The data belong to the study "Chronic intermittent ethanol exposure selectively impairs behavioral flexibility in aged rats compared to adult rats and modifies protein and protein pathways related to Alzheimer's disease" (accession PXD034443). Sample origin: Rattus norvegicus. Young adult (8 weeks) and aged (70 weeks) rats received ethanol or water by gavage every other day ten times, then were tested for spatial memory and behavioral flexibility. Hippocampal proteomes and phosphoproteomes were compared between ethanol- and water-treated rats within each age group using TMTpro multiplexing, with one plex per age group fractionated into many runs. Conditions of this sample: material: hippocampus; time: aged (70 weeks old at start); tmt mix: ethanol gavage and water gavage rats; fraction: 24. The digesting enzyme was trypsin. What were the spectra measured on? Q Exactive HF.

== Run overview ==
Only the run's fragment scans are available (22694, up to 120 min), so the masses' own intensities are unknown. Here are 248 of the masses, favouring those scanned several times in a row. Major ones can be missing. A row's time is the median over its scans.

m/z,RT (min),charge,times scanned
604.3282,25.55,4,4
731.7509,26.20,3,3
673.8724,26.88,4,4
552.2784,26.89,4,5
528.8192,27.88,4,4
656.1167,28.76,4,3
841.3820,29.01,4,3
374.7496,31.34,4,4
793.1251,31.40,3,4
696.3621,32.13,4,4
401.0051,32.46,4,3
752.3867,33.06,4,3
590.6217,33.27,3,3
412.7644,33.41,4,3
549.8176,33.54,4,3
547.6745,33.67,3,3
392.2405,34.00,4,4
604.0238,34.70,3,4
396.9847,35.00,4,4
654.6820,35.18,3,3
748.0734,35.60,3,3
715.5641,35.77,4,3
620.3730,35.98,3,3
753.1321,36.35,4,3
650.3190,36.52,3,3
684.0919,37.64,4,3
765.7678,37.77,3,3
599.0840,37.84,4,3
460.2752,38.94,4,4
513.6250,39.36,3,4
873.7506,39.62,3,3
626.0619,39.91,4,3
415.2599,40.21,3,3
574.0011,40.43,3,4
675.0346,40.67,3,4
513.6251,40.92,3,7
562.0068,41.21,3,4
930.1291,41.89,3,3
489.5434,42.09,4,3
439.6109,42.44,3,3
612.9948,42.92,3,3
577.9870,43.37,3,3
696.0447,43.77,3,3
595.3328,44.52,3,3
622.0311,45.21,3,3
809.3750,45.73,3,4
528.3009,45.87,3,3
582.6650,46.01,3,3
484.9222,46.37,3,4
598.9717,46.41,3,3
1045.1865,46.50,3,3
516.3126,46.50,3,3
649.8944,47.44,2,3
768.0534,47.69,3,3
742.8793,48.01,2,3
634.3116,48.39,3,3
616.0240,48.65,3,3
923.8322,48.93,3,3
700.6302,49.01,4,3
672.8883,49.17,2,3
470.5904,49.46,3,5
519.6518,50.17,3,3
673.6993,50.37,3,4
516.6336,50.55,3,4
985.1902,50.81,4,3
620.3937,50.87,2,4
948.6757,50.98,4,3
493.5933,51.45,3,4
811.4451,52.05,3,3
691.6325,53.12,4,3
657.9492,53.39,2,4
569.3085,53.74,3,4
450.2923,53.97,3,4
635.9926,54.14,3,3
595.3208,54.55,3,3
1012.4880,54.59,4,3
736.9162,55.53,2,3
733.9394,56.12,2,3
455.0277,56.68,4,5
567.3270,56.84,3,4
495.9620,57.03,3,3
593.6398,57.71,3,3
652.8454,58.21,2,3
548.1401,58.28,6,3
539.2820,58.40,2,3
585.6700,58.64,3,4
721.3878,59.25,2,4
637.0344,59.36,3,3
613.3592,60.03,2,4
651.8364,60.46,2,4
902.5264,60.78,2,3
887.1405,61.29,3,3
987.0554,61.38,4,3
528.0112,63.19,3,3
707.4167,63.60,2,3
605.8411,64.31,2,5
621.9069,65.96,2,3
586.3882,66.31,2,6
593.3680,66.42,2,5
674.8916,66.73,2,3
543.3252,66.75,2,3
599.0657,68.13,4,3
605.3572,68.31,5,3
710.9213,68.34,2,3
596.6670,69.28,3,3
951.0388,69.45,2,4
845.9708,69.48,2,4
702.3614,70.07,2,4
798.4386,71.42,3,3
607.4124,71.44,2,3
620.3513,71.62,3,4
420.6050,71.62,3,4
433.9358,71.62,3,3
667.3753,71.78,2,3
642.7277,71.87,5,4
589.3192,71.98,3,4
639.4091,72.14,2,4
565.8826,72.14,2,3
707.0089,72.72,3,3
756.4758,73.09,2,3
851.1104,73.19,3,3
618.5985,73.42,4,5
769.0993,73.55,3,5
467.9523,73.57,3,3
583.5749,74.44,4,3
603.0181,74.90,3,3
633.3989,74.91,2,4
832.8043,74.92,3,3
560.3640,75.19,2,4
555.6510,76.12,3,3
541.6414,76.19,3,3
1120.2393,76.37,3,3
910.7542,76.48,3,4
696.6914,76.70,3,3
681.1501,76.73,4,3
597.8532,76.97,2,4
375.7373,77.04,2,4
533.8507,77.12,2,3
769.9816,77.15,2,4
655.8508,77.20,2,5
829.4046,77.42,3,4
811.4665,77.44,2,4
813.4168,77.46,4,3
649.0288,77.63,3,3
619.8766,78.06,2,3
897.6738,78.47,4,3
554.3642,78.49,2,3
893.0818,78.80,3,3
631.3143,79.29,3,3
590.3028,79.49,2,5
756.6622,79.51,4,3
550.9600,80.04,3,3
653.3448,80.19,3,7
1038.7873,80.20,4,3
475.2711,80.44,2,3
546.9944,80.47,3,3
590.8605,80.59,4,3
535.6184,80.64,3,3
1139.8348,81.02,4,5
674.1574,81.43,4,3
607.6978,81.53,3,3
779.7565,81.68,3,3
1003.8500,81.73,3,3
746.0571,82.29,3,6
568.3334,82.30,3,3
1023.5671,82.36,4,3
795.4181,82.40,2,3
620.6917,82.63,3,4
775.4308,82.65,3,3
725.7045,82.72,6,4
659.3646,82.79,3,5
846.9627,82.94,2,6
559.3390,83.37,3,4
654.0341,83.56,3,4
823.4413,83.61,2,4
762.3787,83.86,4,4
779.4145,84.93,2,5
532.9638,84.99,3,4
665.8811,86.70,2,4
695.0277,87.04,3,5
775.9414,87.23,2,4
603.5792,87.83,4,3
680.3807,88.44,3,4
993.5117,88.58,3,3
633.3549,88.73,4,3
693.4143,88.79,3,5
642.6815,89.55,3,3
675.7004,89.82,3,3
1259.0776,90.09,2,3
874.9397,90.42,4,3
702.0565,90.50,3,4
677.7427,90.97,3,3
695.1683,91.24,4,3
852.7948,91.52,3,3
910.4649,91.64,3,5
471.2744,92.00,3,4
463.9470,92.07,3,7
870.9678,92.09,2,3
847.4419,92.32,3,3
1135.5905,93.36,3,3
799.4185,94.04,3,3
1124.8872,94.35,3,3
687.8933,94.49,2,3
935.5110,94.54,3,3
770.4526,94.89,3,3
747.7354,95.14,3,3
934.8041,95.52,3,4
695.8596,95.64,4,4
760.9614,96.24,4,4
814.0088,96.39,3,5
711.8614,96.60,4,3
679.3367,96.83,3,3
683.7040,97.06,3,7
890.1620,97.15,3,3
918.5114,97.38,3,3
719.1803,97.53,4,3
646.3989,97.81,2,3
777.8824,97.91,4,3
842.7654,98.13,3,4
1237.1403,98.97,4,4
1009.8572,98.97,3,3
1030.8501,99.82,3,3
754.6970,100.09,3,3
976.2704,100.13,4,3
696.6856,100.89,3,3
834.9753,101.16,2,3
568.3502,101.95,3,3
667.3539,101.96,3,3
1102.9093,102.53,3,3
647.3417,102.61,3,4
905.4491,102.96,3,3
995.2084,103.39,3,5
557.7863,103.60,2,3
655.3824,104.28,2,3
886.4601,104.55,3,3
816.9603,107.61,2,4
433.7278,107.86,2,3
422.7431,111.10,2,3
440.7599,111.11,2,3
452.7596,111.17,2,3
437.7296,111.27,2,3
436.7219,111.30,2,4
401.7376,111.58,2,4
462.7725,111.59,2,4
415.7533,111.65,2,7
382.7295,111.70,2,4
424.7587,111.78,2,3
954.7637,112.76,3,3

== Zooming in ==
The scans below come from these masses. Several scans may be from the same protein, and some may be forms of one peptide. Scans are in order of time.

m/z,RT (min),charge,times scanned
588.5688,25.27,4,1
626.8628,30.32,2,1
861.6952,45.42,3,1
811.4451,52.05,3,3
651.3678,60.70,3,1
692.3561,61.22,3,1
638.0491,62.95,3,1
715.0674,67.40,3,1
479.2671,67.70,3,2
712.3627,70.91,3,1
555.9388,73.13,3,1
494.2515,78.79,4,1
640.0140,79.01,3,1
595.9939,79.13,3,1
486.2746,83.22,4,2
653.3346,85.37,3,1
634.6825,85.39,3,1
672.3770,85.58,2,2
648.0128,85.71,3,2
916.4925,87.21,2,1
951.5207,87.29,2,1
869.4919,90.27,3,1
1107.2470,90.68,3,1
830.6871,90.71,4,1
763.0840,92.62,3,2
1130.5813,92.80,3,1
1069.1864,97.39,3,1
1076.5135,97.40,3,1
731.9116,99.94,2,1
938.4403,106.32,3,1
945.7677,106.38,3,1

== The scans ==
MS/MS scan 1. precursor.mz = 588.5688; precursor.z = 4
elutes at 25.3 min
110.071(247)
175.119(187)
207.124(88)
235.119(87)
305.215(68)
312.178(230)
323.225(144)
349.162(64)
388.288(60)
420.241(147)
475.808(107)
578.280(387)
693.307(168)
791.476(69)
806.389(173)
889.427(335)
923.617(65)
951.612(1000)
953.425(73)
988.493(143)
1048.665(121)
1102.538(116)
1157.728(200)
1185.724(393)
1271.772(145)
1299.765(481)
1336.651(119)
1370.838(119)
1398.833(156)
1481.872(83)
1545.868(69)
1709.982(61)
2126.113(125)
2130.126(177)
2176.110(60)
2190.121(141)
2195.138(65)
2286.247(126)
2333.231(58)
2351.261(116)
Peak assignments: 175.12 (y1), 312.18 (y2), 578.28 (y4), 693.31 (y5), 806.39 (y6), 953.43 (y7), 420.24 (b1), 951.61 (b3), 1048.67 (b4), 1185.72 (b5), 1299.77 (b6), 1398.83 (b7), 1545.87 (b8), 889.43 (y7-CH4SO), 988.49 (y8-CH4SO), 1102.54 (y9-CH4SO), 1336.65 (y11-CH4SO), 1481.87 (b8-CH4SO), 1709.98 (b10-CH4SO), 923.62 (a3), 1157.73 (a5), 1271.77 (a6), 1370.84 (a7), 2351.26 (precursor), 207.12 (internal-PH-CO), 235.12 (internal-PH), 349.16 (internal-PHN), 110.07 (Imm-H), 305.22 (tag ion)
Sequence: [TMTpro]-DVK[TMTpro]PHNVM[Oxidation]IDHEHR
Match confidence: 0.99
Protein: Casein kinase II subunit alpha (Csnk2a1, P19139)

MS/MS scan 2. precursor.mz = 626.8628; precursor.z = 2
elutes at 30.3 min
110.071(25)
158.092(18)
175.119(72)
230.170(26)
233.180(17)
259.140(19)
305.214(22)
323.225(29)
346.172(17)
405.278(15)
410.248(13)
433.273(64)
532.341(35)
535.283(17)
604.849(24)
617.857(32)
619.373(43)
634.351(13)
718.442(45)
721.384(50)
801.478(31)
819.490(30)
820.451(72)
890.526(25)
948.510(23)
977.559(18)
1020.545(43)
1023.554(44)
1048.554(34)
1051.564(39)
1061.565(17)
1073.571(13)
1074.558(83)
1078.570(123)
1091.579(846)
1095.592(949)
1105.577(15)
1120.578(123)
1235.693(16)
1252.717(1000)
Peak assignments: 175.12 (y1), 535.28 (y5), 634.35 (y6), 721.38 (y7), 820.45 (y8), 433.27 (b1), 532.34 (b2), 619.37 (b3), 718.44 (b4), 819.49 (b5), 890.53 (b6), 977.56 (b7), 158.09 (y1-NH3), 259.14 (y2-NH3), 346.17 (y3-NH3), 801.48 (b5-H2O), 405.28 (a1), 617.86 (precursor-H2O(2+)), 1252.72 (precursor), 305.21 (tag ion)
Sequence: [TMTpro]-QVSVTASTR
Match confidence: 0.99
Protein: Clustered mitochondria protein homolog (Cluh, A0A0U1RRV5)

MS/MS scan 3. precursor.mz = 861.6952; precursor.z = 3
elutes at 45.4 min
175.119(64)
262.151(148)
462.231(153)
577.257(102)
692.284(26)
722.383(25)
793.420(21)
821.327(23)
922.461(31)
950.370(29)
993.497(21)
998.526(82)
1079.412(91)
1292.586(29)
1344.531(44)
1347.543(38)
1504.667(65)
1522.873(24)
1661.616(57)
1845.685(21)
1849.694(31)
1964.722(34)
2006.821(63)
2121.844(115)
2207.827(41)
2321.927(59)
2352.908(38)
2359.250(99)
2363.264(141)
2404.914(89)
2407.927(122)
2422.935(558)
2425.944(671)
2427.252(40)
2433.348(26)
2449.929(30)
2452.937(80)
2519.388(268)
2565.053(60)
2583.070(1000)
Peak assignments: 175.12 (y1), 262.15 (y2), 462.23 (y4), 577.26 (y5), 692.28 (y6), 821.33 (y7), 950.37 (y8), 1079.41 (y9), 1661.62 (y14), 2207.83 (y19), 722.38 (b4), 793.42 (b5), 922.46 (b6), 993.50 (b7), 1504.67 (b11), 2006.82 (b15), 2121.84 (b16), 2321.93 (b18), 2583.07 (precursor)
Sequence: [TMTpro]-ASVC[Carbamidomethyl]AEAYNPDEEEDDAESR and a sodium ion in place of a proton (+21.982 Da), position not fixed by the fragments
Match confidence: 0.90
Protein: cAMP-dependent protein kinase type II-beta regulatory subunit (Prkar2b, P12369)

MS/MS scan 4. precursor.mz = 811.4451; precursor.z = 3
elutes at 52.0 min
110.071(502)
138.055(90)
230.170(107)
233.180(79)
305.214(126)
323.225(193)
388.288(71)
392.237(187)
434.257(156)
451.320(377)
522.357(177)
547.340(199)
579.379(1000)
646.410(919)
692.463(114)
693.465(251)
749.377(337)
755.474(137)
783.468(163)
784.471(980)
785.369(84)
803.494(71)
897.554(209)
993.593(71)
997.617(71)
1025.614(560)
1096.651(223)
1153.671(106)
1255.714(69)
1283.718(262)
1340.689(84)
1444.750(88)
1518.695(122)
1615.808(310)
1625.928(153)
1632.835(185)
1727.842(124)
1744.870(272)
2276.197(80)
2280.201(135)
Peak assignments: 451.32 (y1), 522.36 (y2), 579.38 (y3), 692.46 (y4), 434.26 (b1), 547.34 (b2), 646.41 (b3), 783.47 (b4), 392.24 (b4(2+)), 803.49 (y5-NH3), 1632.84 (y13-NH3), 755.47 (a4), 110.07 (Imm-H), 305.21 (tag ion)
Sequence: [TMTpro]-EIVHIQ[Deamidated]AGQC[Carbamidomethyl]GNQIGAK[TMTpro]
Match confidence: 0.35
Competing matches: [TMTpro]-EIVHLQ[Deamidated]AGQC[Carbamidomethyl]GNQIGAK[TMTpro] 0.35; [TMTpro]-EIVHIQAGQC[Carbamidomethyl]GN[Deamidated]QIGAK[TMTpro] 0.20
Protein: Tubulin beta-2A chain (Tubb2a, P85108) (or a close relative)

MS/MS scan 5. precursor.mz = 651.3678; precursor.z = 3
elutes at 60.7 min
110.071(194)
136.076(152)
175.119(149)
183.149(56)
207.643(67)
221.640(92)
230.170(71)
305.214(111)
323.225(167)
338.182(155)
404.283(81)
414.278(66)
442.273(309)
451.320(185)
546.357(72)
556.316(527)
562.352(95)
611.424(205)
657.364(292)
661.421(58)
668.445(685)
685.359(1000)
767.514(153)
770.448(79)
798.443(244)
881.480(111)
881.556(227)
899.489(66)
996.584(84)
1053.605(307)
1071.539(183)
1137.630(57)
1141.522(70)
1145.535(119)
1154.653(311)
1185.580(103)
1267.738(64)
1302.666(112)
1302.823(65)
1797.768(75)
Peak assignments: 175.12 (y1), 611.42 (y5), 668.45 (y6), 767.51 (y7), 881.56 (y8), 996.58 (y9), 1053.61 (y10), 1154.65 (y11), 1267.74 (y12), 442.27 (b1), 221.64 (b1(2+)), 556.32 (b2), 685.36 (b3), 798.44 (b4), 899.49 (b5), 1071.54 (b7), 1185.58 (b8), 1137.63 (y11-NH3), 881.48 (b5-H2O), 414.28 (a1), 657.36 (a3), 770.45 (a4), 110.07 (Imm-H), 305.21 (tag ion)
Sequence: [TMTpro]-HNELTGDNVGPLILR
Match confidence: 0.99
Protein: CDGSH iron-sulfur domain-containing protein 2 (Cisd2, A0ABK0LB68)

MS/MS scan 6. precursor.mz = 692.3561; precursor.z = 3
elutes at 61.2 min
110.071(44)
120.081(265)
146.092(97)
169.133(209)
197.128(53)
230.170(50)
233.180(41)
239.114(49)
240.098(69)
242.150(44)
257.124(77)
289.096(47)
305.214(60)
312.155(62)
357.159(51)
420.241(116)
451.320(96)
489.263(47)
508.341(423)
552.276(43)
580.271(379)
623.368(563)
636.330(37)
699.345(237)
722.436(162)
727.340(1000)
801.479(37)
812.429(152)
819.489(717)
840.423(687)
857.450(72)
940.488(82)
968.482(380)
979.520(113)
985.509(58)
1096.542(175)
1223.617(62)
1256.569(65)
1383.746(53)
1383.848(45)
Peak assignments: 451.32 (y1), 508.34 (y2), 623.37 (y3), 722.44 (y4), 819.49 (y5), 979.52 (y6), 420.24 (b1), 580.27 (b2), 727.34 (b3), 840.42 (b4), 968.48 (b5), 1096.54 (b6), 1256.57 (b7), 801.48 (y5-H2O), 552.28 (a2), 699.35 (a3), 812.43 (a4), 940.49 (a5), 169.13 (internal-PV-CO), 197.13 (internal-PV), 242.15 (internal-LQ), 257.12 (internal-QQ), 289.10 (internal-QC[Carbamidomethyl]), 312.16 (internal-PVD), 357.16 (internal-C[Carbamidomethyl]PV), 120.08 (Imm-F), 305.21 (tag ion)
Sequence: [TMTpro]-DC[Carbamidomethyl]FLQQC[Carbamidomethyl]PVDGK[TMTpro]
Match confidence: 0.99
Protein: Adhesion G protein-coupled receptor B1 (Adgrb1, C0HL12)

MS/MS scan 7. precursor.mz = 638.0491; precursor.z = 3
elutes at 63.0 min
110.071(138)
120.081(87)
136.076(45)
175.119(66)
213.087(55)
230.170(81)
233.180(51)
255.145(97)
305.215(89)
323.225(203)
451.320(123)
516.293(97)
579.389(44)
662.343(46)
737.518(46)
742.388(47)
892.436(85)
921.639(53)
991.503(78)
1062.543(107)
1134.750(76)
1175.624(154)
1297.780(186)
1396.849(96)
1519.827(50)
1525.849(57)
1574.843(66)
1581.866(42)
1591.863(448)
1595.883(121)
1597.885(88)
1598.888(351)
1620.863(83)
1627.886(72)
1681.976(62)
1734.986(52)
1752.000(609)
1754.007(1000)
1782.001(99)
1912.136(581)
Peak assignments: 175.12 (y1), 516.29 (y4), 892.44 (y7), 991.50 (y8), 1062.54 (y9), 1175.62 (y10), 737.52 (b1), 921.64 (b3), 1134.75 (b5), 1297.78 (b6), 1396.85 (b7), 255.15 (y2-NH3), 1912.14 (precursor), 120.08 (Imm-F), 305.22 (tag ion)
Sequence: [TMTpro]-K[TMTpro]LAVNM[Dioxidation]VPFPR
Match confidence: 0.90
Protein: Tubulin beta-2A chain (Tubb2a, P85108) (or a close relative)

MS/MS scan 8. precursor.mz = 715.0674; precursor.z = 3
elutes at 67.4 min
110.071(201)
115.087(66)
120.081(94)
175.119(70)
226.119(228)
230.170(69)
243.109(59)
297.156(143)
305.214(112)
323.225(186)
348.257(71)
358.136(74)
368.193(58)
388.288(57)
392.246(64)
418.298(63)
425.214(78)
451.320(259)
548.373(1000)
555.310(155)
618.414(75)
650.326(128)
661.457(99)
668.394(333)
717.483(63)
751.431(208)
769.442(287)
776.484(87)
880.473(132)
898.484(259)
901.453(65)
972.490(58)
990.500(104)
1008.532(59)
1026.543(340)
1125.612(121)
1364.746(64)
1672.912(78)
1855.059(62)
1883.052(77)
Peak assignments: 451.32 (y1), 548.37 (y2), 661.46 (y3), 776.48 (y4), 392.25 (b1), 555.31 (b2), 668.39 (b3), 769.44 (b4), 898.48 (b5), 1026.54 (b6), 1125.61 (b7), 751.43 (b4-H2O), 880.47 (b5-H2O), 1008.53 (b6-H2O), 243.11 (internal-NQ), 358.14 (internal-NQD), 305.21 (tag ion)
Sequence: [TMTpro]-SYLTEQVNQDLPK[TMTpro]
Match confidence: 0.99
Protein: Phosphoenolpyruvate carboxykinase [GTP], mitochondrial (Pck2, F1LQJ7)

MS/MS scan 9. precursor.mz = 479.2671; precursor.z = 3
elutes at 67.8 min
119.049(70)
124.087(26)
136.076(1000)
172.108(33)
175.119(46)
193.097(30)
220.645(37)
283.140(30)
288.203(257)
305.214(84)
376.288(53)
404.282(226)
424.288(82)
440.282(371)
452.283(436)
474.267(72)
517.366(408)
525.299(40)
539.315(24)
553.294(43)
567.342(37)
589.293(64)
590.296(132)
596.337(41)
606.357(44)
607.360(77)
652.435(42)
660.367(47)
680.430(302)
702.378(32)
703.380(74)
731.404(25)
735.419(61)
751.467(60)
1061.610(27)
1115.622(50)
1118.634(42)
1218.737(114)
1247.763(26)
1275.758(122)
Peak assignments: 175.12 (y1), 288.20 (y2), 474.27 (y4), 589.29 (y5), 702.38 (y6), 452.28 (b1), 606.36 (b3), 424.29 (a1), 283.14 (internal-PGQ), 305.21 (tag ion)
Sequence: [TMTpro]-FPGQLN[Deamidated]ADLR
Match confidence: 0.99
Protein: Tubulin beta-2A chain (Tubb2a, P85108) (or a close relative)

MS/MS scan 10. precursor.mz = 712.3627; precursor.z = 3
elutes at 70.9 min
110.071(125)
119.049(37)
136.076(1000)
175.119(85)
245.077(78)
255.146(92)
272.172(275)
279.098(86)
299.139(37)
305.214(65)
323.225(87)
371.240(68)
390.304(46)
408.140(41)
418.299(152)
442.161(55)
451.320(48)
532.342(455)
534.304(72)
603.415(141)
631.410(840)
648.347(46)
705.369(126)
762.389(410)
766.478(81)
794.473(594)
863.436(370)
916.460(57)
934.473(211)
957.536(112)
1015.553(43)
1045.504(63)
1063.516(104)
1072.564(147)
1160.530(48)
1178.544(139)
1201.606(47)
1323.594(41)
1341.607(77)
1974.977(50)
Peak assignments: 175.12 (y1), 272.17 (y2), 371.24 (y3), 534.30 (y4), 648.35 (y5), 705.37 (y6), 762.39 (y7), 863.44 (y8), 934.47 (y9), 1063.52 (y10), 1178.54 (y11), 1341.61 (y12), 418.30 (b1), 532.34 (b2), 631.41 (b3), 794.47 (b4), 957.54 (b5), 1072.56 (b6), 1201.61 (b7), 255.15 (y2-NH3), 916.46 (y9-H2O), 1045.50 (y10-H2O), 1160.53 (y11-H2O), 1323.59 (y12-H2O), 390.30 (a1), 603.42 (a3), 766.48 (a4), 245.08 (internal-N[Deamidated]E), 279.10 (internal-YN[Deamidated]), 408.14 (internal-YN[Deamidated]E), 442.16 (internal-YYN[Deamidated]), 136.08 (Imm-Y), 305.21 (tag ion)
Sequence: [TMTpro]-INVYYN[Deamidated]EATGGNYVPR
Match confidence: 0.99
Protein: a variant or close relative of Tubulin beta-2A chain (Tubb2a, P85108)

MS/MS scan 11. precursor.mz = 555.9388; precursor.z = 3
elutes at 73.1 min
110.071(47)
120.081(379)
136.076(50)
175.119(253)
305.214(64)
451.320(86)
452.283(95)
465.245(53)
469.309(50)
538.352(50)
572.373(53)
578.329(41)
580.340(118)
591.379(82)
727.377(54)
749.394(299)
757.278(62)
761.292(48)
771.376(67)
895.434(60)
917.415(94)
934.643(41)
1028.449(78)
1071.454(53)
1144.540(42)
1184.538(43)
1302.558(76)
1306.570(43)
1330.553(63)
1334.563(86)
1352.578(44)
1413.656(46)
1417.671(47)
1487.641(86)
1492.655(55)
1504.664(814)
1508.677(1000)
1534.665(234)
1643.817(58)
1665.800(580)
Peak assignments: 175.12 (y1), 749.39 (y6), 465.25 (b1), 578.33 (b2), 917.42 (b5), 1144.54 (b7), 1071.45 (y9-NH3), 1184.54 (y10-NH3), 1665.80 (precursor), 120.08 (Imm-F), 305.21 (tag ion)
Sequence: [TMTpro]-C[Carbamidomethyl]LAMDVQAFER with a sodium ion in place of a proton (+21.982 Da) (unlocalised)
Match confidence: 0.90
Protein: cAMP-dependent protein kinase type II-beta regulatory subunit (Prkar2b, P12369)

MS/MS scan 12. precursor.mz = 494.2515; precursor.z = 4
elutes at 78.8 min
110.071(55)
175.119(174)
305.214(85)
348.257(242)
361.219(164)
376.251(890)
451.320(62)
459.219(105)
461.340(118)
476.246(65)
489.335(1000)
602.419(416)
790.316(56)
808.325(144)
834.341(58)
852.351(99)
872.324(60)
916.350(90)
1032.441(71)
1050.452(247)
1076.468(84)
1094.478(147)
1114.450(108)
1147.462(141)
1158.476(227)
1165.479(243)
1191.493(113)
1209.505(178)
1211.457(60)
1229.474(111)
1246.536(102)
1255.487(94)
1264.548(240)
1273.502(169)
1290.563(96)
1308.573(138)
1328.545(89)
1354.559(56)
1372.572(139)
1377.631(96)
Peak assignments: 175.12 (y1), 361.22 (y3), 476.25 (y4), 1158.48 (y10), 1273.50 (y11), 1372.57 (y12), 376.25 (b1), 489.34 (b2), 602.42 (b3), 459.22 (y4-NH3), 1255.49 (y11-H2O), 1354.56 (y12-H2O), 348.26 (a1), 461.34 (a2), 305.21 (tag ion)
Sequence: [TMTpro]-AILVDLEP[Oxidation]GTMDSVR and a calcium ion in place of two protons (+37.947 Da), position not fixed by the fragments
Match confidence: 0.50
Competing matches: [TMTpro]-AILVDLEPGTM[Oxidation]DSVR + a calcium ion in place of two protons (+37.947 Da) (site open) 0.40
The site of the modification is ambiguous.
Protein: Tubulin beta-2A chain (Tubb2a, P85108) (or a close relative)

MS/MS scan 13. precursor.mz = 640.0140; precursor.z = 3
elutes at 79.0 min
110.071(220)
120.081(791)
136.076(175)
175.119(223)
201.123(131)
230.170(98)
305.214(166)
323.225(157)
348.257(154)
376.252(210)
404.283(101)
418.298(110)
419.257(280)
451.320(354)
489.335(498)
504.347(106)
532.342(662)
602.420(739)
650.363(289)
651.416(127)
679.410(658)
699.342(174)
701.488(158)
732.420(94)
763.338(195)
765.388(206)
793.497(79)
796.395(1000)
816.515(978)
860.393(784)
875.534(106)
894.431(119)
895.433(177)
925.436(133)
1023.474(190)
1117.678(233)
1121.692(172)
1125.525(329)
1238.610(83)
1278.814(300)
Peak assignments: 175.12 (y1), 763.34 (y7), 860.39 (y8), 376.25 (b1), 489.34 (b2), 602.42 (b3), 701.49 (b4), 816.52 (b5), 699.34 (y7-CH4SO), 796.40 (y8-CH4SO), 925.44 (y9-CH4SO), 348.26 (a1), 305.21 (tag ion)
Sequence: [TMTpro]-AILVDLEPGT[Dehydrated]M[Oxidation]DSVR
Match confidence: 0.35
Competing matches: [TMTpro]-AILVDLEPGTM[Oxidation]DS[Dehydrated]VR 0.30; [TMTpro]-AILVDLEPGTM[Oxidation]D[Dehydrated]SVR 0.25
The site of the modification is ambiguous.
Protein: Tubulin beta-2A chain (Tubb2a, P85108) (or a close relative)

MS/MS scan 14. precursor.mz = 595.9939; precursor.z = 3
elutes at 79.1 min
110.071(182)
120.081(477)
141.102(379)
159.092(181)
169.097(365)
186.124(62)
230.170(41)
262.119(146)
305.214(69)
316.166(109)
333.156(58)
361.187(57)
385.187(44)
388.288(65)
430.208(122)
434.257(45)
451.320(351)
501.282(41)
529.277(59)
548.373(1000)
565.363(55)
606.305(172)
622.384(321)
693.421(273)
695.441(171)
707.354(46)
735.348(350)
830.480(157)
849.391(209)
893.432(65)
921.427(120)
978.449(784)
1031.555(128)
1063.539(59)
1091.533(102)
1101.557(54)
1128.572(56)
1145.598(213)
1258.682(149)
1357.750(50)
Peak assignments: 451.32 (y1), 548.37 (y2), 695.44 (y3), 434.26 (b1), 606.31 (b3), 735.35 (b4), 921.43 (b5), 978.45 (b6), 1091.53 (b7), 707.35 (a4), 893.43 (a5), 1063.54 (a7), 120.08 (Imm-F), 159.09 (Imm-W), 305.21 (tag ion)
Sequence: [TMTpro]-EGDEWGIFPK[TMTpro]
Match confidence: 0.99
Protein: Peptidyl-prolyl cis-trans isomerase D (Ppid, Q6DGG0)

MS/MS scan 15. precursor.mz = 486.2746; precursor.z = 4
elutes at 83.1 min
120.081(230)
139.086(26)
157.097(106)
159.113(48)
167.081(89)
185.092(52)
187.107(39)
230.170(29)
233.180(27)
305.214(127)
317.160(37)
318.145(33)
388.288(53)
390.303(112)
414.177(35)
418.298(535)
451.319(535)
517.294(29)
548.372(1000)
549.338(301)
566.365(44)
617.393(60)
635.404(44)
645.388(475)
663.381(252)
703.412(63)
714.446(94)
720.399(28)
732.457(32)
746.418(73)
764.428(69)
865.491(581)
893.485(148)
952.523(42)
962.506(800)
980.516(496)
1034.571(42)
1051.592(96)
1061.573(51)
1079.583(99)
Peak assignments: 451.32 (y1), 548.37 (y2), 635.40 (y3), 732.46 (y4), 418.30 (b1), 549.34 (b2), 663.38 (b3), 764.43 (b4), 980.52 (b6), 1079.58 (b7), 617.39 (y3-H2O), 714.45 (y4-H2O), 746.42 (b4-H2O), 893.49 (b5-H2O), 962.51 (b6-H2O), 1061.57 (b7-H2O), 390.30 (a1), 952.52 (a6), 1051.59 (a7), 157.10 (internal-PS-CO), 167.08 (internal-PS-H2O), 185.09 (internal-PS), 318.15 (internal-TFS[Dehydrated]), 120.08 (Imm-F), 305.21 (tag ion)
Sequence: [TMTpro]-IMNTFS[Dehydrated]VMPSPK[TMTpro]
Match confidence: 0.70
Competing matches: [TMTpro]-IMNT[Dehydrated]FSVMPSPK[TMTpro] 0.10
The site of the modification is ambiguous.
Protein: Tubulin beta-2A chain (Tubb2a, P85108) (or a close relative)

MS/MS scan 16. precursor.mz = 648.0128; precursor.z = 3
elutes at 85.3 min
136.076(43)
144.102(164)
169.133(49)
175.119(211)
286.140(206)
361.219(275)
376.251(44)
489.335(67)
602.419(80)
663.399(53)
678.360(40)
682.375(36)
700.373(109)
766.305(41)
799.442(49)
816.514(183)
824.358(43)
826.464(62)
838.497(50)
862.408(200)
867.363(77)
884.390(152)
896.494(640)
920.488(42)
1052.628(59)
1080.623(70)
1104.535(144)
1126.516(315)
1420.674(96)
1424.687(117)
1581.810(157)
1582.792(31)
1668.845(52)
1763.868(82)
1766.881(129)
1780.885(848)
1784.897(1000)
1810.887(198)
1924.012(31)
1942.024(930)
Peak assignments: 175.12 (y1), 361.22 (y3), 862.41 (y8), 1126.52 (y10), 376.25 (b1), 489.34 (b2), 602.42 (b3), 816.51 (b5), 1080.62 (b7), 1581.81 (b12), 1668.85 (b13), 1052.63 (a7), 1942.02 (precursor)
Sequence: [TMTpro]-AILVDLEPGTMDSVR + a sodium ion in place of a proton (+21.982 Da) (site open)
Match confidence: 0.90
Protein: Tubulin beta-2A chain (Tubb2a, P85108) (or a close relative)

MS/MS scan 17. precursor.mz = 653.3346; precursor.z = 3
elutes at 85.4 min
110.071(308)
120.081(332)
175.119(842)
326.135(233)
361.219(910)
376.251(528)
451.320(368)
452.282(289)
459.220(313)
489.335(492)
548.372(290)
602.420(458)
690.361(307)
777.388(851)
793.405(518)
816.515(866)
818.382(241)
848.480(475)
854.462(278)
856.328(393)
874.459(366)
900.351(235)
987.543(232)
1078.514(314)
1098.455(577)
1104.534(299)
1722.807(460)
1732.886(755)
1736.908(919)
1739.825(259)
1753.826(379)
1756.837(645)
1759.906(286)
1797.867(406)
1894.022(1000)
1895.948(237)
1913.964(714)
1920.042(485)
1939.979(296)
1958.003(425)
Peak assignments: 175.12 (y1), 361.22 (y3), 376.25 (b1), 489.34 (b2), 602.42 (b3), 816.52 (b5), 459.22 (y4-NH3)
Sequence: [TMTpro]-AILVDLEPGTMDSVR with a calcium ion in place of two protons (+37.947 Da) (unlocalised)
Match confidence: 0.40
Protein: Tubulin beta-2A chain (Tubb2a, P85108) (or a close relative), if the peptide is right

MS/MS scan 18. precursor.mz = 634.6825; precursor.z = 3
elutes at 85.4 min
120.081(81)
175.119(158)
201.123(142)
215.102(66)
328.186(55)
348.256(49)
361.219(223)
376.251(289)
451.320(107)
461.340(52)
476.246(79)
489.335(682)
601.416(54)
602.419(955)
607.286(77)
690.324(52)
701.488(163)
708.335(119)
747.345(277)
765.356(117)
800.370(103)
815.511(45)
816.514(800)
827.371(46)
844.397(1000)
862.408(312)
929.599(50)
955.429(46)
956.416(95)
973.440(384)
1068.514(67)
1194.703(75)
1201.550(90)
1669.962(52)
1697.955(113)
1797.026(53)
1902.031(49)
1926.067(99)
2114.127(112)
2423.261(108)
Against scan 16, this peptide measures about 39.99 Da lighter. Recurring here: scan 16's b1, b2, b3, b5, y1 and y3.
Peak assignments: 175.12 (y1), 361.22 (y3), 476.25 (y4), 607.29 (y5), 690.32 (y6), 747.35 (y7), 844.40 (y8), 973.44 (y9), 1201.55 (y11), 376.25 (b1), 489.34 (b2), 602.42 (b3), 701.49 (b4), 816.51 (b5), 929.60 (b6), 827.37 (y8-NH3), 955.43 (y9-H2O), 956.42 (y9-NH3), 1068.51 (y10-H2O), 1194.70 (b9-H2O), 348.26 (a1), 461.34 (a2), 1902.03 (precursor), 215.10 (internal-VD), 328.19 (internal-LVD)
Sequence: [TMTpro]-AILVDLEPGT[Dehydrated]MDSVR
Match confidence: 0.55
Competing matches: [TMTpro]-AILVDLE[Dehydrated]PGTMDSVR 0.15
The site of the modification is ambiguous.
Protein: Tubulin beta-2A chain (Tubb2a, P85108) (or a close relative), if the peptide is right

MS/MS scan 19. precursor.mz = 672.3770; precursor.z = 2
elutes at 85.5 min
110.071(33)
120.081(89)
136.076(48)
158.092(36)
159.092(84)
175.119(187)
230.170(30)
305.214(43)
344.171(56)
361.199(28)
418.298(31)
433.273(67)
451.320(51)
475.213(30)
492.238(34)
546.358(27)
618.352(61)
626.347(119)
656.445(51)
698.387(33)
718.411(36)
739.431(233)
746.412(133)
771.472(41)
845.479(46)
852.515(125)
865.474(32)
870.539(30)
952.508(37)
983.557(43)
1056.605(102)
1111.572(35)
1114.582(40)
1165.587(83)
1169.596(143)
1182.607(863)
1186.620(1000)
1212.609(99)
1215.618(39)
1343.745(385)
Peak assignments: 175.12 (y1), 361.20 (y2), 492.24 (y3), 718.41 (y5), 865.47 (y6), 952.51 (y7), 626.35 (b3), 739.43 (b4), 852.52 (b5), 983.56 (b6), 158.09 (y1-NH3), 344.17 (y2-NH3), 475.21 (y3-NH3), 1343.75 (precursor), 120.08 (Imm-F), 159.09 (Imm-W), 305.21 (tag ion)
Sequence: [TMTpro]-SSFLIMWR
Match confidence: 0.99
Protein: Vacuolar protein-sorting-associated protein 25 (Vps25, P0C0A1)
Probable co-eluting peptide: [TMTpro]-QQGQVLGEVDLVGIVR [z=3] - 618.35 (b3), 656.45 (y6), 746.41 (b4), 771.47 (y7), 845.48 (b5), 870.54 (y8), 1056.61 (y10)

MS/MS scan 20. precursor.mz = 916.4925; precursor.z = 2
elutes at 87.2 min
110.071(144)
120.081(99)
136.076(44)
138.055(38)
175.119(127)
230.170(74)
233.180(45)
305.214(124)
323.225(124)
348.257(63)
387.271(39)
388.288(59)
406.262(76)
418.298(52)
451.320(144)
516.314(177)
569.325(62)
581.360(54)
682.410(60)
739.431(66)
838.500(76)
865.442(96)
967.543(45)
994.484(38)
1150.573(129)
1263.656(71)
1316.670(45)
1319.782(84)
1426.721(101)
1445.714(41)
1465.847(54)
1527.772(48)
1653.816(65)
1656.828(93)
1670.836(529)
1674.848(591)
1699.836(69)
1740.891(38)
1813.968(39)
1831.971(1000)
Peak assignments: 175.12 (y1), 387.27 (y3), 516.31 (y4), 865.44 (y7), 994.48 (y8), 1150.57 (y10), 1263.66 (y11), 1426.72 (y12), 406.26 (b1), 569.33 (b2), 682.41 (b3), 739.43 (b4), 838.50 (b5), 967.54 (b6), 1316.67 (b9), 1445.71 (b10), 1831.97 (precursor), 120.08 (Imm-F), 136.08 (Imm-Y), 305.21 (tag ion)
Sequence: [TMTpro]-TYLGVESFDEVLR
Match confidence: 0.99
Protein: Adhesion G protein-coupled receptor B1 (Adgrb1, C0HL12)

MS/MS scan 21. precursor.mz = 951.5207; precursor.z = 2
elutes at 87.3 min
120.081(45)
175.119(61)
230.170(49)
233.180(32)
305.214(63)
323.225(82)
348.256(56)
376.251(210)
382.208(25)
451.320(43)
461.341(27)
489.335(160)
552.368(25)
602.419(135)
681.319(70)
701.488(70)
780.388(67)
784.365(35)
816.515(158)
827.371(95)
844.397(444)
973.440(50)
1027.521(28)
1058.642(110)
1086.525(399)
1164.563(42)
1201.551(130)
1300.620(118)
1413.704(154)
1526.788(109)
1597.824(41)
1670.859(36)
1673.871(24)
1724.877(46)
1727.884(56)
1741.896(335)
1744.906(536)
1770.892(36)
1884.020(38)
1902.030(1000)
Peak assignments: 175.12 (y1), 844.40 (y8), 973.44 (y9), 1086.53 (y10), 1201.55 (y11), 1300.62 (y12), 1413.70 (y13), 1526.79 (y14), 376.25 (b1), 489.34 (b2), 602.42 (b3), 701.49 (b4), 816.52 (b5), 1058.64 (b7), 827.37 (y8-NH3), 348.26 (a1), 461.34 (a2), 1902.03 (precursor), 305.21 (tag ion)
Sequence: [TMTpro]-AILVDLEPGT[Dehydrated]MDSVR
Match confidence: 0.35
Competing matches: [TMTpro]-AILVDLEPGTMDS[Dehydrated]VR 0.30; [TMTpro]-AILVDLEPGTMD[Dehydrated]SVR 0.20
The site of the modification is ambiguous.
Protein: Tubulin beta-2A chain (Tubb2a, P85108) (or a close relative)

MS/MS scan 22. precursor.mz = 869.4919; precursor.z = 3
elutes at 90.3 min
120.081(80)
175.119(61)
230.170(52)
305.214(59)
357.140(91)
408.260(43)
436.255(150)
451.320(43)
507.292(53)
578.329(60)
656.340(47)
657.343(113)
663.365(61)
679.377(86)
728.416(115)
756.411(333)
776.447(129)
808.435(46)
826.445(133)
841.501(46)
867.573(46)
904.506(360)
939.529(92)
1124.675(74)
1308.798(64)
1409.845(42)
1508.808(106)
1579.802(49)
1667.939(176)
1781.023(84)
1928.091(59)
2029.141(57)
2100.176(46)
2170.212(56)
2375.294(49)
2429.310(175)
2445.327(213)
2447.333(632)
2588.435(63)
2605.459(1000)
Peak assignments: 175.12 (y1), 867.57 (y4), 1124.68 (y6), 1308.80 (y8), 1409.85 (y9), 1667.94 (y12), 1781.02 (y13), 1928.09 (y14), 2029.14 (y15), 2100.18 (y16), 436.26 (b1), 507.29 (b2), 578.33 (b3), 679.38 (b4), 826.45 (b5), 939.53 (b6), 808.44 (b5-H2O), 408.26 (a1), 120.08 (Imm-F), 305.21 (tag ion)
Sequence: [TMTpro]-MAATFIGNSTAIQELFK[TMTpro]R
Match confidence: 0.99
Protein: a variant or close relative of Tubulin beta-2A chain (Tubb2a, P85108)

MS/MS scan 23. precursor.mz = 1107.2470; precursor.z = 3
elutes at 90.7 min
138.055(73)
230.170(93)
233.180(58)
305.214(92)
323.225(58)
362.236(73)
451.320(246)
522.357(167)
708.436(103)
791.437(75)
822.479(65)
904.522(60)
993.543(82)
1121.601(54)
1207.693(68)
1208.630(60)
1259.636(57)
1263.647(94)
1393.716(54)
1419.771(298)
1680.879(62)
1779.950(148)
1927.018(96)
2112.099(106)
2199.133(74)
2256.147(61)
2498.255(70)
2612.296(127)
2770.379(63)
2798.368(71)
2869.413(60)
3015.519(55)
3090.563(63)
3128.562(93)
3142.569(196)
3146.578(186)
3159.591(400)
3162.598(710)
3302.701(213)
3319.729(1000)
Peak assignments: 451.32 (y1), 522.36 (y2), 708.44 (y3), 822.48 (y4), 993.54 (y6), 1121.60 (y8), 1208.63 (y9), 1393.72 (y11), 362.24 (b1), 791.44 (b5), 904.52 (b6), 1207.69 (b8), 1419.77 (b10), 1680.88 (b12), 1779.95 (b13), 1927.02 (b14), 2112.10 (b16), 2199.13 (b17), 2256.15 (b18), 2498.26 (b21), 2612.30 (b22), 2798.37 (b23), 2869.41 (b24), 2770.38 (a23), 3319.73 (precursor), 305.21 (tag ion)
Sequence: [TMTpro]-GPFGQIFRPDNFVFGQSGAGNNWAK[TMTpro]
Match confidence: 0.99
Protein: Tubulin beta-2A chain (Tubb2a, P85108) (or a close relative)

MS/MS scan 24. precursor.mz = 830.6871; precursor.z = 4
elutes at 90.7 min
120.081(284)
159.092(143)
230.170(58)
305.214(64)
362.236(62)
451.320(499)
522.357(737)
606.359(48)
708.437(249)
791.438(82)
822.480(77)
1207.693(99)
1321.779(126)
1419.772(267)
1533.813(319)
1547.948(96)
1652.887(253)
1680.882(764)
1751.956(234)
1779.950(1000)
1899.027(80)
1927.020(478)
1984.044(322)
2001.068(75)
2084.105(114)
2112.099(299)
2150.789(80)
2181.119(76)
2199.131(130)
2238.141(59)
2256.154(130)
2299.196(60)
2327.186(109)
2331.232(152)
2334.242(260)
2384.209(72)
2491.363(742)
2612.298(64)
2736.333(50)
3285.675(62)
Same neutral mass as scan 23, in a different charge state and at about the same time. Recurring here: that scan's b16, b17, b18, b22, y1, y2, y3 and y4.
Peak assignments: 451.32 (y1), 522.36 (y2), 708.44 (y3), 822.48 (y4), 362.24 (b1), 606.36 (b3), 791.44 (b5), 1207.69 (b8), 1419.77 (b10), 1533.81 (b11), 1680.88 (b12), 1779.95 (b13), 1927.02 (b14), 1984.04 (b15), 2112.10 (b16), 2199.13 (b17), 2256.15 (b18), 2327.19 (b19), 2384.21 (b20), 2612.30 (b22), 2181.12 (b17-H2O), 2238.14 (b18-H2O), 1652.89 (a12), 1751.96 (a13), 1899.03 (a14), 2084.11 (a16), 2299.20 (a19), 120.08 (Imm-F), 159.09 (Imm-W), 305.21 (tag ion)
Sequence: [TMTpro]-GPFGQIFRPDNFVFGQSGAGNNWAK[TMTpro]
Match confidence: 0.99
Protein: Tubulin beta-2A chain (Tubb2a, P85108) (or a close relative)

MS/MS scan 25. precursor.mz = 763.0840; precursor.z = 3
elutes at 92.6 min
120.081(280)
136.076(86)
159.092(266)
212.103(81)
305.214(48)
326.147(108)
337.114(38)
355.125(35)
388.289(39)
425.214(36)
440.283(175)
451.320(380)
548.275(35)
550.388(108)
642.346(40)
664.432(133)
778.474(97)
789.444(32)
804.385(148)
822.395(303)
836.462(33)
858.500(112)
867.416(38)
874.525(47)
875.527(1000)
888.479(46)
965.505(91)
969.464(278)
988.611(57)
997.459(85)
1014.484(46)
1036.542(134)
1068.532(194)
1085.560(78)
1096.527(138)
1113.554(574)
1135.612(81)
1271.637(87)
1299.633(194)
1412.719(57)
Peak assignments: 451.32 (y1), 550.39 (y2), 664.43 (y3), 778.47 (y4), 875.53 (y5), 988.61 (y6), 1113.55 (b7), 1299.63 (b8), 1412.72 (b9), 858.50 (y5-NH3), 1096.53 (b7-NH3), 1085.56 (a7), 1271.64 (a8), 212.10 (internal-PN), 326.15 (internal-PNN), 425.21 (internal-PNNV), 120.08 (Imm-F), 136.08 (Imm-Y), 159.09 (Imm-W), 305.21 (tag ion)
Sequence: [TMTpro]-NS[Dehydrated]SYFVEWIPNNVK[TMTpro]
Match confidence: 0.30
Competing matches: [TMTpro]-NSS[Dehydrated]YFVEWIPNNVK[TMTpro] 0.30; [TMTpro]-NSSYFVE[Dehydrated]WIPNNVK[TMTpro] 0.25
The site of the modification is ambiguous.
Protein: Tubulin beta-2A chain (Tubb2a, P85108) (or a close relative)

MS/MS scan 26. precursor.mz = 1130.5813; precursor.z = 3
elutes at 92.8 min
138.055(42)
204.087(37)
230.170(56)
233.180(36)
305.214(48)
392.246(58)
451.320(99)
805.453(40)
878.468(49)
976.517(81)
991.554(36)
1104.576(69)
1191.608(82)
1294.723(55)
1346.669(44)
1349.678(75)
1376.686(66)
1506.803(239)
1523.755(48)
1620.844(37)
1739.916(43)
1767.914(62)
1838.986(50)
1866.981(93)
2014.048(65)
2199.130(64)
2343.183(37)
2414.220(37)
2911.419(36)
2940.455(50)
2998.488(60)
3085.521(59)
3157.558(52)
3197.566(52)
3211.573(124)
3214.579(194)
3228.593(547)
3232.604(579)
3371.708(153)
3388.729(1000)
Peak assignments: 451.32 (y1), 805.45 (y4), 976.52 (y6), 1104.58 (y8), 1191.61 (y9), 1376.69 (y11), 1523.76 (y12), 2998.49 (y25), 392.25 (b1), 878.47 (b6), 991.55 (b7), 1294.72 (b9), 1506.80 (b11), 1620.84 (b12), 1767.91 (b13), 1866.98 (b14), 2014.05 (b15), 2199.13 (b17), 2343.18 (b19), 2414.22 (b20), 1739.92 (a13), 1838.99 (a14), 305.21 (tag ion)
Sequence: [TMTpro]-SGPFGQIFRPDNFVFGQSGAGNN[Ammonia-loss]WAK[TMTpro]
Match confidence: 0.50
Competing matches: [TMTpro]-SGPFGQIFRPDNFVFGQSGAGN[Ammonia-loss]NWAK[TMTpro] 0.20
The site of the modification is ambiguous.
Protein: Tubulin beta-2A chain (Tubb2a, P85108) (or a close relative), if the peptide is right

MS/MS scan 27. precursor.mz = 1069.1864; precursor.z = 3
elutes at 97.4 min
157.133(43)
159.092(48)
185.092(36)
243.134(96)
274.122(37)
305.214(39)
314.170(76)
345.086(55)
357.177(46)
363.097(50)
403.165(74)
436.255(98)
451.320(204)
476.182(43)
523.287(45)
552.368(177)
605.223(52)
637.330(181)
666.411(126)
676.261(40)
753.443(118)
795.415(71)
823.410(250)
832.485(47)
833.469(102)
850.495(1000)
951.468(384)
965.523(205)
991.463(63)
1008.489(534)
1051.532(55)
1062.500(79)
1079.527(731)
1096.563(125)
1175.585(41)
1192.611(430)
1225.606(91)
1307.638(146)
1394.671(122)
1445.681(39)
Peak assignments: 451.32 (y1), 552.37 (y2), 666.41 (y3), 753.44 (y4), 850.50 (y5), 965.52 (y6), 1096.56 (y7), 1225.61 (y8), 436.26 (b1), 523.29 (b2), 637.33 (b3), 823.41 (b4), 951.47 (b5), 1008.49 (b6), 1079.53 (b7), 1192.61 (b8), 1307.64 (b9), 1394.67 (b10), 832.49 (y5-H2O), 833.47 (y5-NH3), 991.46 (b6-NH3), 1062.50 (b7-NH3), 1175.59 (b8-NH3), 795.42 (a4), 1051.53 (a7), 185.09 (internal-PS), 243.13 (internal-LE), 274.12 (internal-C[Carbamidomethyl]L), 314.17 (internal-LEA), 345.09 (internal-DSC[Carbamidomethyl]-H2O), 357.18 (internal-GAID), 363.10 (internal-DSC[Carbamidomethyl]), 403.17 (internal-C[Carbamidomethyl]LE), 476.18 (internal-IDSC[Carbamidomethyl]), 159.09 (Imm-W), 305.21 (tag ion)
Sequence: [TMTpro]-MSNWQGAIDSC[Carbamidomethyl]LEALEMDPSNTK[TMTpro]
Match confidence: 0.99
Protein: Peptidyl-prolyl cis-trans isomerase D (Ppid, Q6DGG0)

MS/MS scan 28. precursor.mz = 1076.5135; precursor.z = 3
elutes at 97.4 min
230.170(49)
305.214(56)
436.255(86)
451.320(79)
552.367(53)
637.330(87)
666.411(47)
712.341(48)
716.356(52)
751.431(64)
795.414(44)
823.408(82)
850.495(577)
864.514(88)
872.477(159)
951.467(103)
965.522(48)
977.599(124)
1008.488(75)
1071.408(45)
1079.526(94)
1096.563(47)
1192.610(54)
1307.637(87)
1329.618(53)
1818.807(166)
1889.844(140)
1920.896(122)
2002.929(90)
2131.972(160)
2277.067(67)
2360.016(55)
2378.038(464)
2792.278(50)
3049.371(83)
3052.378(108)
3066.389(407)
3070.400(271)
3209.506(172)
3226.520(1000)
Peak assignments: none made
Sequence: none found

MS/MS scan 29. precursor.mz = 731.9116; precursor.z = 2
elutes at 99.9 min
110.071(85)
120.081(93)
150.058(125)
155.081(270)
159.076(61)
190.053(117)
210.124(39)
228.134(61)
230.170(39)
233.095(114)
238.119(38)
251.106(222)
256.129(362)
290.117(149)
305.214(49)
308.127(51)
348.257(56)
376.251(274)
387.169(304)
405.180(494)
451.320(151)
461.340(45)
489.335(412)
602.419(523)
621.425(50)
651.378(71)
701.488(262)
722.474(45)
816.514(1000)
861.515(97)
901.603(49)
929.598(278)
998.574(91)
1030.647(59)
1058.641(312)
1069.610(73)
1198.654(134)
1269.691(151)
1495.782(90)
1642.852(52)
Compared with scan 16, the neutral mass is about 479.21 Da lighter. Shared peaks include that scan's b1, b2, b3 and b5.
Peak assignments: 150.06 (y1), 251.11 (y2), 308.13 (y3), 405.18 (y4), 376.25 (b1), 489.34 (b2), 602.42 (b3), 701.49 (b4), 816.51 (b5), 929.60 (b6), 1058.64 (b7), 233.10 (y2-H2O), 290.12 (y3-H2O), 387.17 (y4-H2O), 348.26 (a1), 461.34 (a2), 901.60 (a6), 1030.65 (a7), 155.08 (internal-PG), 159.08 (internal-GT), 238.12 (internal-PGT-H2O), 256.13 (internal-PGT), 305.21 (tag ion)
Sequence: [TMTpro]-AILVDLEPGTM
Match confidence: 0.99
Protein: Tubulin beta-2A chain (Tubb2a, P85108) (or a close relative)

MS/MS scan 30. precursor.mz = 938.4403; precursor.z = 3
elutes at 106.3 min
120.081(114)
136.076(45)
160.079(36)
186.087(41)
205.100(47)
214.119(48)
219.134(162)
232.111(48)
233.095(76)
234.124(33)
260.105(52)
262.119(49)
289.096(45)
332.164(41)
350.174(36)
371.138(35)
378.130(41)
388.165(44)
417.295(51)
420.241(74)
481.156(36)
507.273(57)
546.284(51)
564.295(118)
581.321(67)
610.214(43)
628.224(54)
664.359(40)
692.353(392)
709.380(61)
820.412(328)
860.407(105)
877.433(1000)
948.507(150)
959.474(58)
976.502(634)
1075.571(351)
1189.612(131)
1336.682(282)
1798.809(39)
Peak assignments: 219.13 (y2), 350.17 (y3), 420.24 (b1), 507.27 (b2), 564.30 (b3), 692.35 (b4), 820.41 (b5), 877.43 (b6), 976.50 (b7), 1075.57 (b8), 1189.61 (b9), 1336.68 (b10), 332.16 (y3-H2O), 546.28 (b3-H2O), 860.41 (b6-NH3), 959.47 (b7-NH3), 1798.81 (b14-H2O), 664.36 (a4), 948.51 (a7), 186.09 (internal-GQ), 205.10 (internal-MT-CO), 214.12 (internal-VN), 232.11 (internal-C[Carbamidomethyl]V-CO), 233.10 (internal-MT), 234.12 (internal-NF-CO), 260.11 (internal-C[Carbamidomethyl]V), 262.12 (internal-NF), 289.10 (internal-QC[Carbamidomethyl]), 378.13 (internal-DDF), 388.17 (internal-QC[Carbamidomethyl]V), 481.16 (internal-SYDD), 120.08 (Imm-F), 136.08 (Imm-Y)
Sequence: [TMTpro]-DSGQQGVVNFSYDDFIQC[Carbamidomethyl]VMTV
Match confidence: 0.99
Protein: Sorcin (Sri, A0ABK0LJ61)

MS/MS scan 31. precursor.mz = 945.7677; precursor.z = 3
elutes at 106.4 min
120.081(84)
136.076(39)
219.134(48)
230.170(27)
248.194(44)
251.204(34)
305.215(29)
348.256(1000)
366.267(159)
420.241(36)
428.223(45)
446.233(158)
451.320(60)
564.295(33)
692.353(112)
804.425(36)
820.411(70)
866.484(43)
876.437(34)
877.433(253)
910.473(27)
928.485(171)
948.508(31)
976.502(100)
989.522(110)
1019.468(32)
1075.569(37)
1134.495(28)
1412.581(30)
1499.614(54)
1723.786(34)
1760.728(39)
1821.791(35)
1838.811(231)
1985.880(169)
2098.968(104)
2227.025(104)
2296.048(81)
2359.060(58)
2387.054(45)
Relative to scan 30, the neutral mass is about 21.98 Da heavier. The peaks in common include that scan's b1, b3, b4, b5, b6, b7, b8 and y2.
Peak assignments: 219.13 (y2), 1412.58 (y11), 1499.61 (y12), 1760.73 (y14), 420.24 (b1), 564.30 (b3), 692.35 (b4), 820.41 (b5), 877.43 (b6), 976.50 (b7), 1075.57 (b8), 1723.79 (b13), 1838.81 (b14), 1985.88 (b15), 2098.97 (b16), 2227.03 (b17), 2387.05 (b18), 1821.79 (b14-NH3), 948.51 (a7), 2359.06 (a18), 120.08 (Imm-F), 136.08 (Imm-Y), 305.22 (tag ion)
Sequence: [TMTpro]-DSGQQGVVNFSYDDFIQC[Carbamidomethyl]VMTV with a sodium ion in place of a proton (+21.982 Da) (unlocalised)
Match confidence: 0.90
Protein: Sorcin (Sri, A0ABK0LJ61)

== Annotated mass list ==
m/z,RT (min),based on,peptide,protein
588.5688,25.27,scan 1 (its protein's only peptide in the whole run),[TMTpro]-DVK[TMTpro]PHNVM[Oxidation]IDHEHR,Csnk2a1 (rests on one peptide)
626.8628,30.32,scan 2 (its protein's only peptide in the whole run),[TMTpro]-QVSVTASTR,Cluh (rests on one peptide)
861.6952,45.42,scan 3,[TMTpro]-ASVC[Carbamidomethyl]AEAYNPDEEEDDAESR + a sodium ion in place of a proton (+21.982 Da) (site open),Prkar2b
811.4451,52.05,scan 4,[TMTpro]-EIVHIQ[Deamidated]AGQC[Carbamidomethyl]GNQIGAK[TMTpro] (site uncertain),Tubb2a (or a close relative)
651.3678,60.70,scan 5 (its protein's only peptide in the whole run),[TMTpro]-HNELTGDNVGPLILR,Cisd2 (rests on one peptide)
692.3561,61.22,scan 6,[TMTpro]-DC[Carbamidomethyl]FLQQC[Carbamidomethyl]PVDGK[TMTpro],Adgrb1
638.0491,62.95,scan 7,[TMTpro]-K[TMTpro]LAVNM[Dioxidation]VPFPR,Tubb2a (or a close relative)
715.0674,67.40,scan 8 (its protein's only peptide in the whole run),[TMTpro]-SYLTEQVNQDLPK[TMTpro],Pck2 (rests on one peptide)
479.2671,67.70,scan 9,[TMTpro]-FPGQLN[Deamidated]ADLR,Tubb2a (or a close relative)
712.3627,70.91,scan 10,[TMTpro]-INVYYN[Deamidated]EATGGNYVPR,a variant or close relative of Tubb2a
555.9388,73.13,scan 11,"[TMTpro]-C[Carbamidomethyl]LAMDVQAFER plus a sodium ion in place of a proton (+21.982 Da), site not determined",Prkar2b
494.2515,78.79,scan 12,"[TMTpro]-AILVDLEP[Oxidation]GTMDSVR, carrying a calcium ion in place of two protons (+37.947 Da) at an undetermined site (site uncertain)",Tubb2a (or a close relative)
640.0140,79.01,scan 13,[TMTpro]-AILVDLEPGT[Dehydrated]M[Oxidation]DSVR (site uncertain),Tubb2a (or a close relative)
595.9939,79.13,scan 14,[TMTpro]-EGDEWGIFPK[TMTpro],Ppid
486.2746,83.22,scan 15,[TMTpro]-IMNTFS[Dehydrated]VMPSPK[TMTpro] (site uncertain),Tubb2a (or a close relative)
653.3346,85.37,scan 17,"[TMTpro]-AILVDLEPGTMDSVR, carrying a calcium ion in place of two protons (+37.947 Da) at an undetermined site (only a guess)","Tubb2a (or a close relative), if the peptide is right"
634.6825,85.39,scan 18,[TMTpro]-AILVDLEPGT[Dehydrated]MDSVR (uncertain),"Tubb2a (or a close relative), if the peptide is right"
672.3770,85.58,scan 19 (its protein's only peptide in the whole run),[TMTpro]-SSFLIMWR,Vps25 (rests on one peptide)
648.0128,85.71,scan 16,"[TMTpro]-AILVDLEPGTMDSVR plus a sodium ion in place of a proton (+21.982 Da), site not determined",Tubb2a (or a close relative)
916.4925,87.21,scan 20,[TMTpro]-TYLGVESFDEVLR,Adgrb1
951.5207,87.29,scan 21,[TMTpro]-AILVDLEPGT[Dehydrated]MDSVR (site uncertain),Tubb2a (or a close relative)
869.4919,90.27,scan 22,[TMTpro]-MAATFIGNSTAIQELFK[TMTpro]R,a variant or close relative of Tubb2a
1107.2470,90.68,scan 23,[TMTpro]-GPFGQIFRPDNFVFGQSGAGNNWAK[TMTpro],Tubb2a (or a close relative)
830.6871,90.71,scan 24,[TMTpro]-GPFGQIFRPDNFVFGQSGAGNNWAK[TMTpro],Tubb2a (or a close relative)
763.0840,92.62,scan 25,[TMTpro]-NS[Dehydrated]SYFVEWIPNNVK[TMTpro] (site uncertain),Tubb2a (or a close relative)
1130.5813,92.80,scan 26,[TMTpro]-SGPFGQIFRPDNFVFGQSGAGNN[Ammonia-loss]WAK[TMTpro] (uncertain),"Tubb2a (or a close relative), if the peptide is right"
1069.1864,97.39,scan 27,[TMTpro]-MSNWQGAIDSC[Carbamidomethyl]LEALEMDPSNTK[TMTpro],Ppid
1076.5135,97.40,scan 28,unassigned,-
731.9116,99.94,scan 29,[TMTpro]-AILVDLEPGTM,Tubb2a (or a close relative)
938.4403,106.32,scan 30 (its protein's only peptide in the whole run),[TMTpro]-DSGQQGVVNFSYDDFIQC[Carbamidomethyl]VMTV,Sri (rests on one peptide)
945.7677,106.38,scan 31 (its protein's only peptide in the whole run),[TMTpro]-DSGQQGVVNFSYDDFIQC[Carbamidomethyl]VMTV with a sodium ion in place of a proton (+21.982 Da) (unlocalised),Sri (rests on one peptide)

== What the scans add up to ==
- Scans 3 and 11: 2 peptides of cAMP-dependent protein kinase type II-beta regulatory subunit (Prkar2b, P12369). These scans cover residues 111-130 and 371-381 of its 416 residues.
- Scans 4, 7, 9, 10, 12, 13, 15, 16, 21, 22, 23, 24, 25 and 29: 10 peptides of Tubulin beta-2A chain (Tubb2a, P85108) or of its close relatives. Scans 17, 18 and 26 may belong here too.
- Scans 6 and 20: 2 peptides of Adhesion G protein-coupled receptor B1 (Adgrb1, C0HL12). These scans cover residues 113-125 and 509-520 of its 1577 residues.
- Scans 14 and 27: 2 peptides of Peptidyl-prolyl cis-trans isomerase D (Ppid, Q6DGG0). These scans cover residues 186-195 and 286-308 of its 370 residues.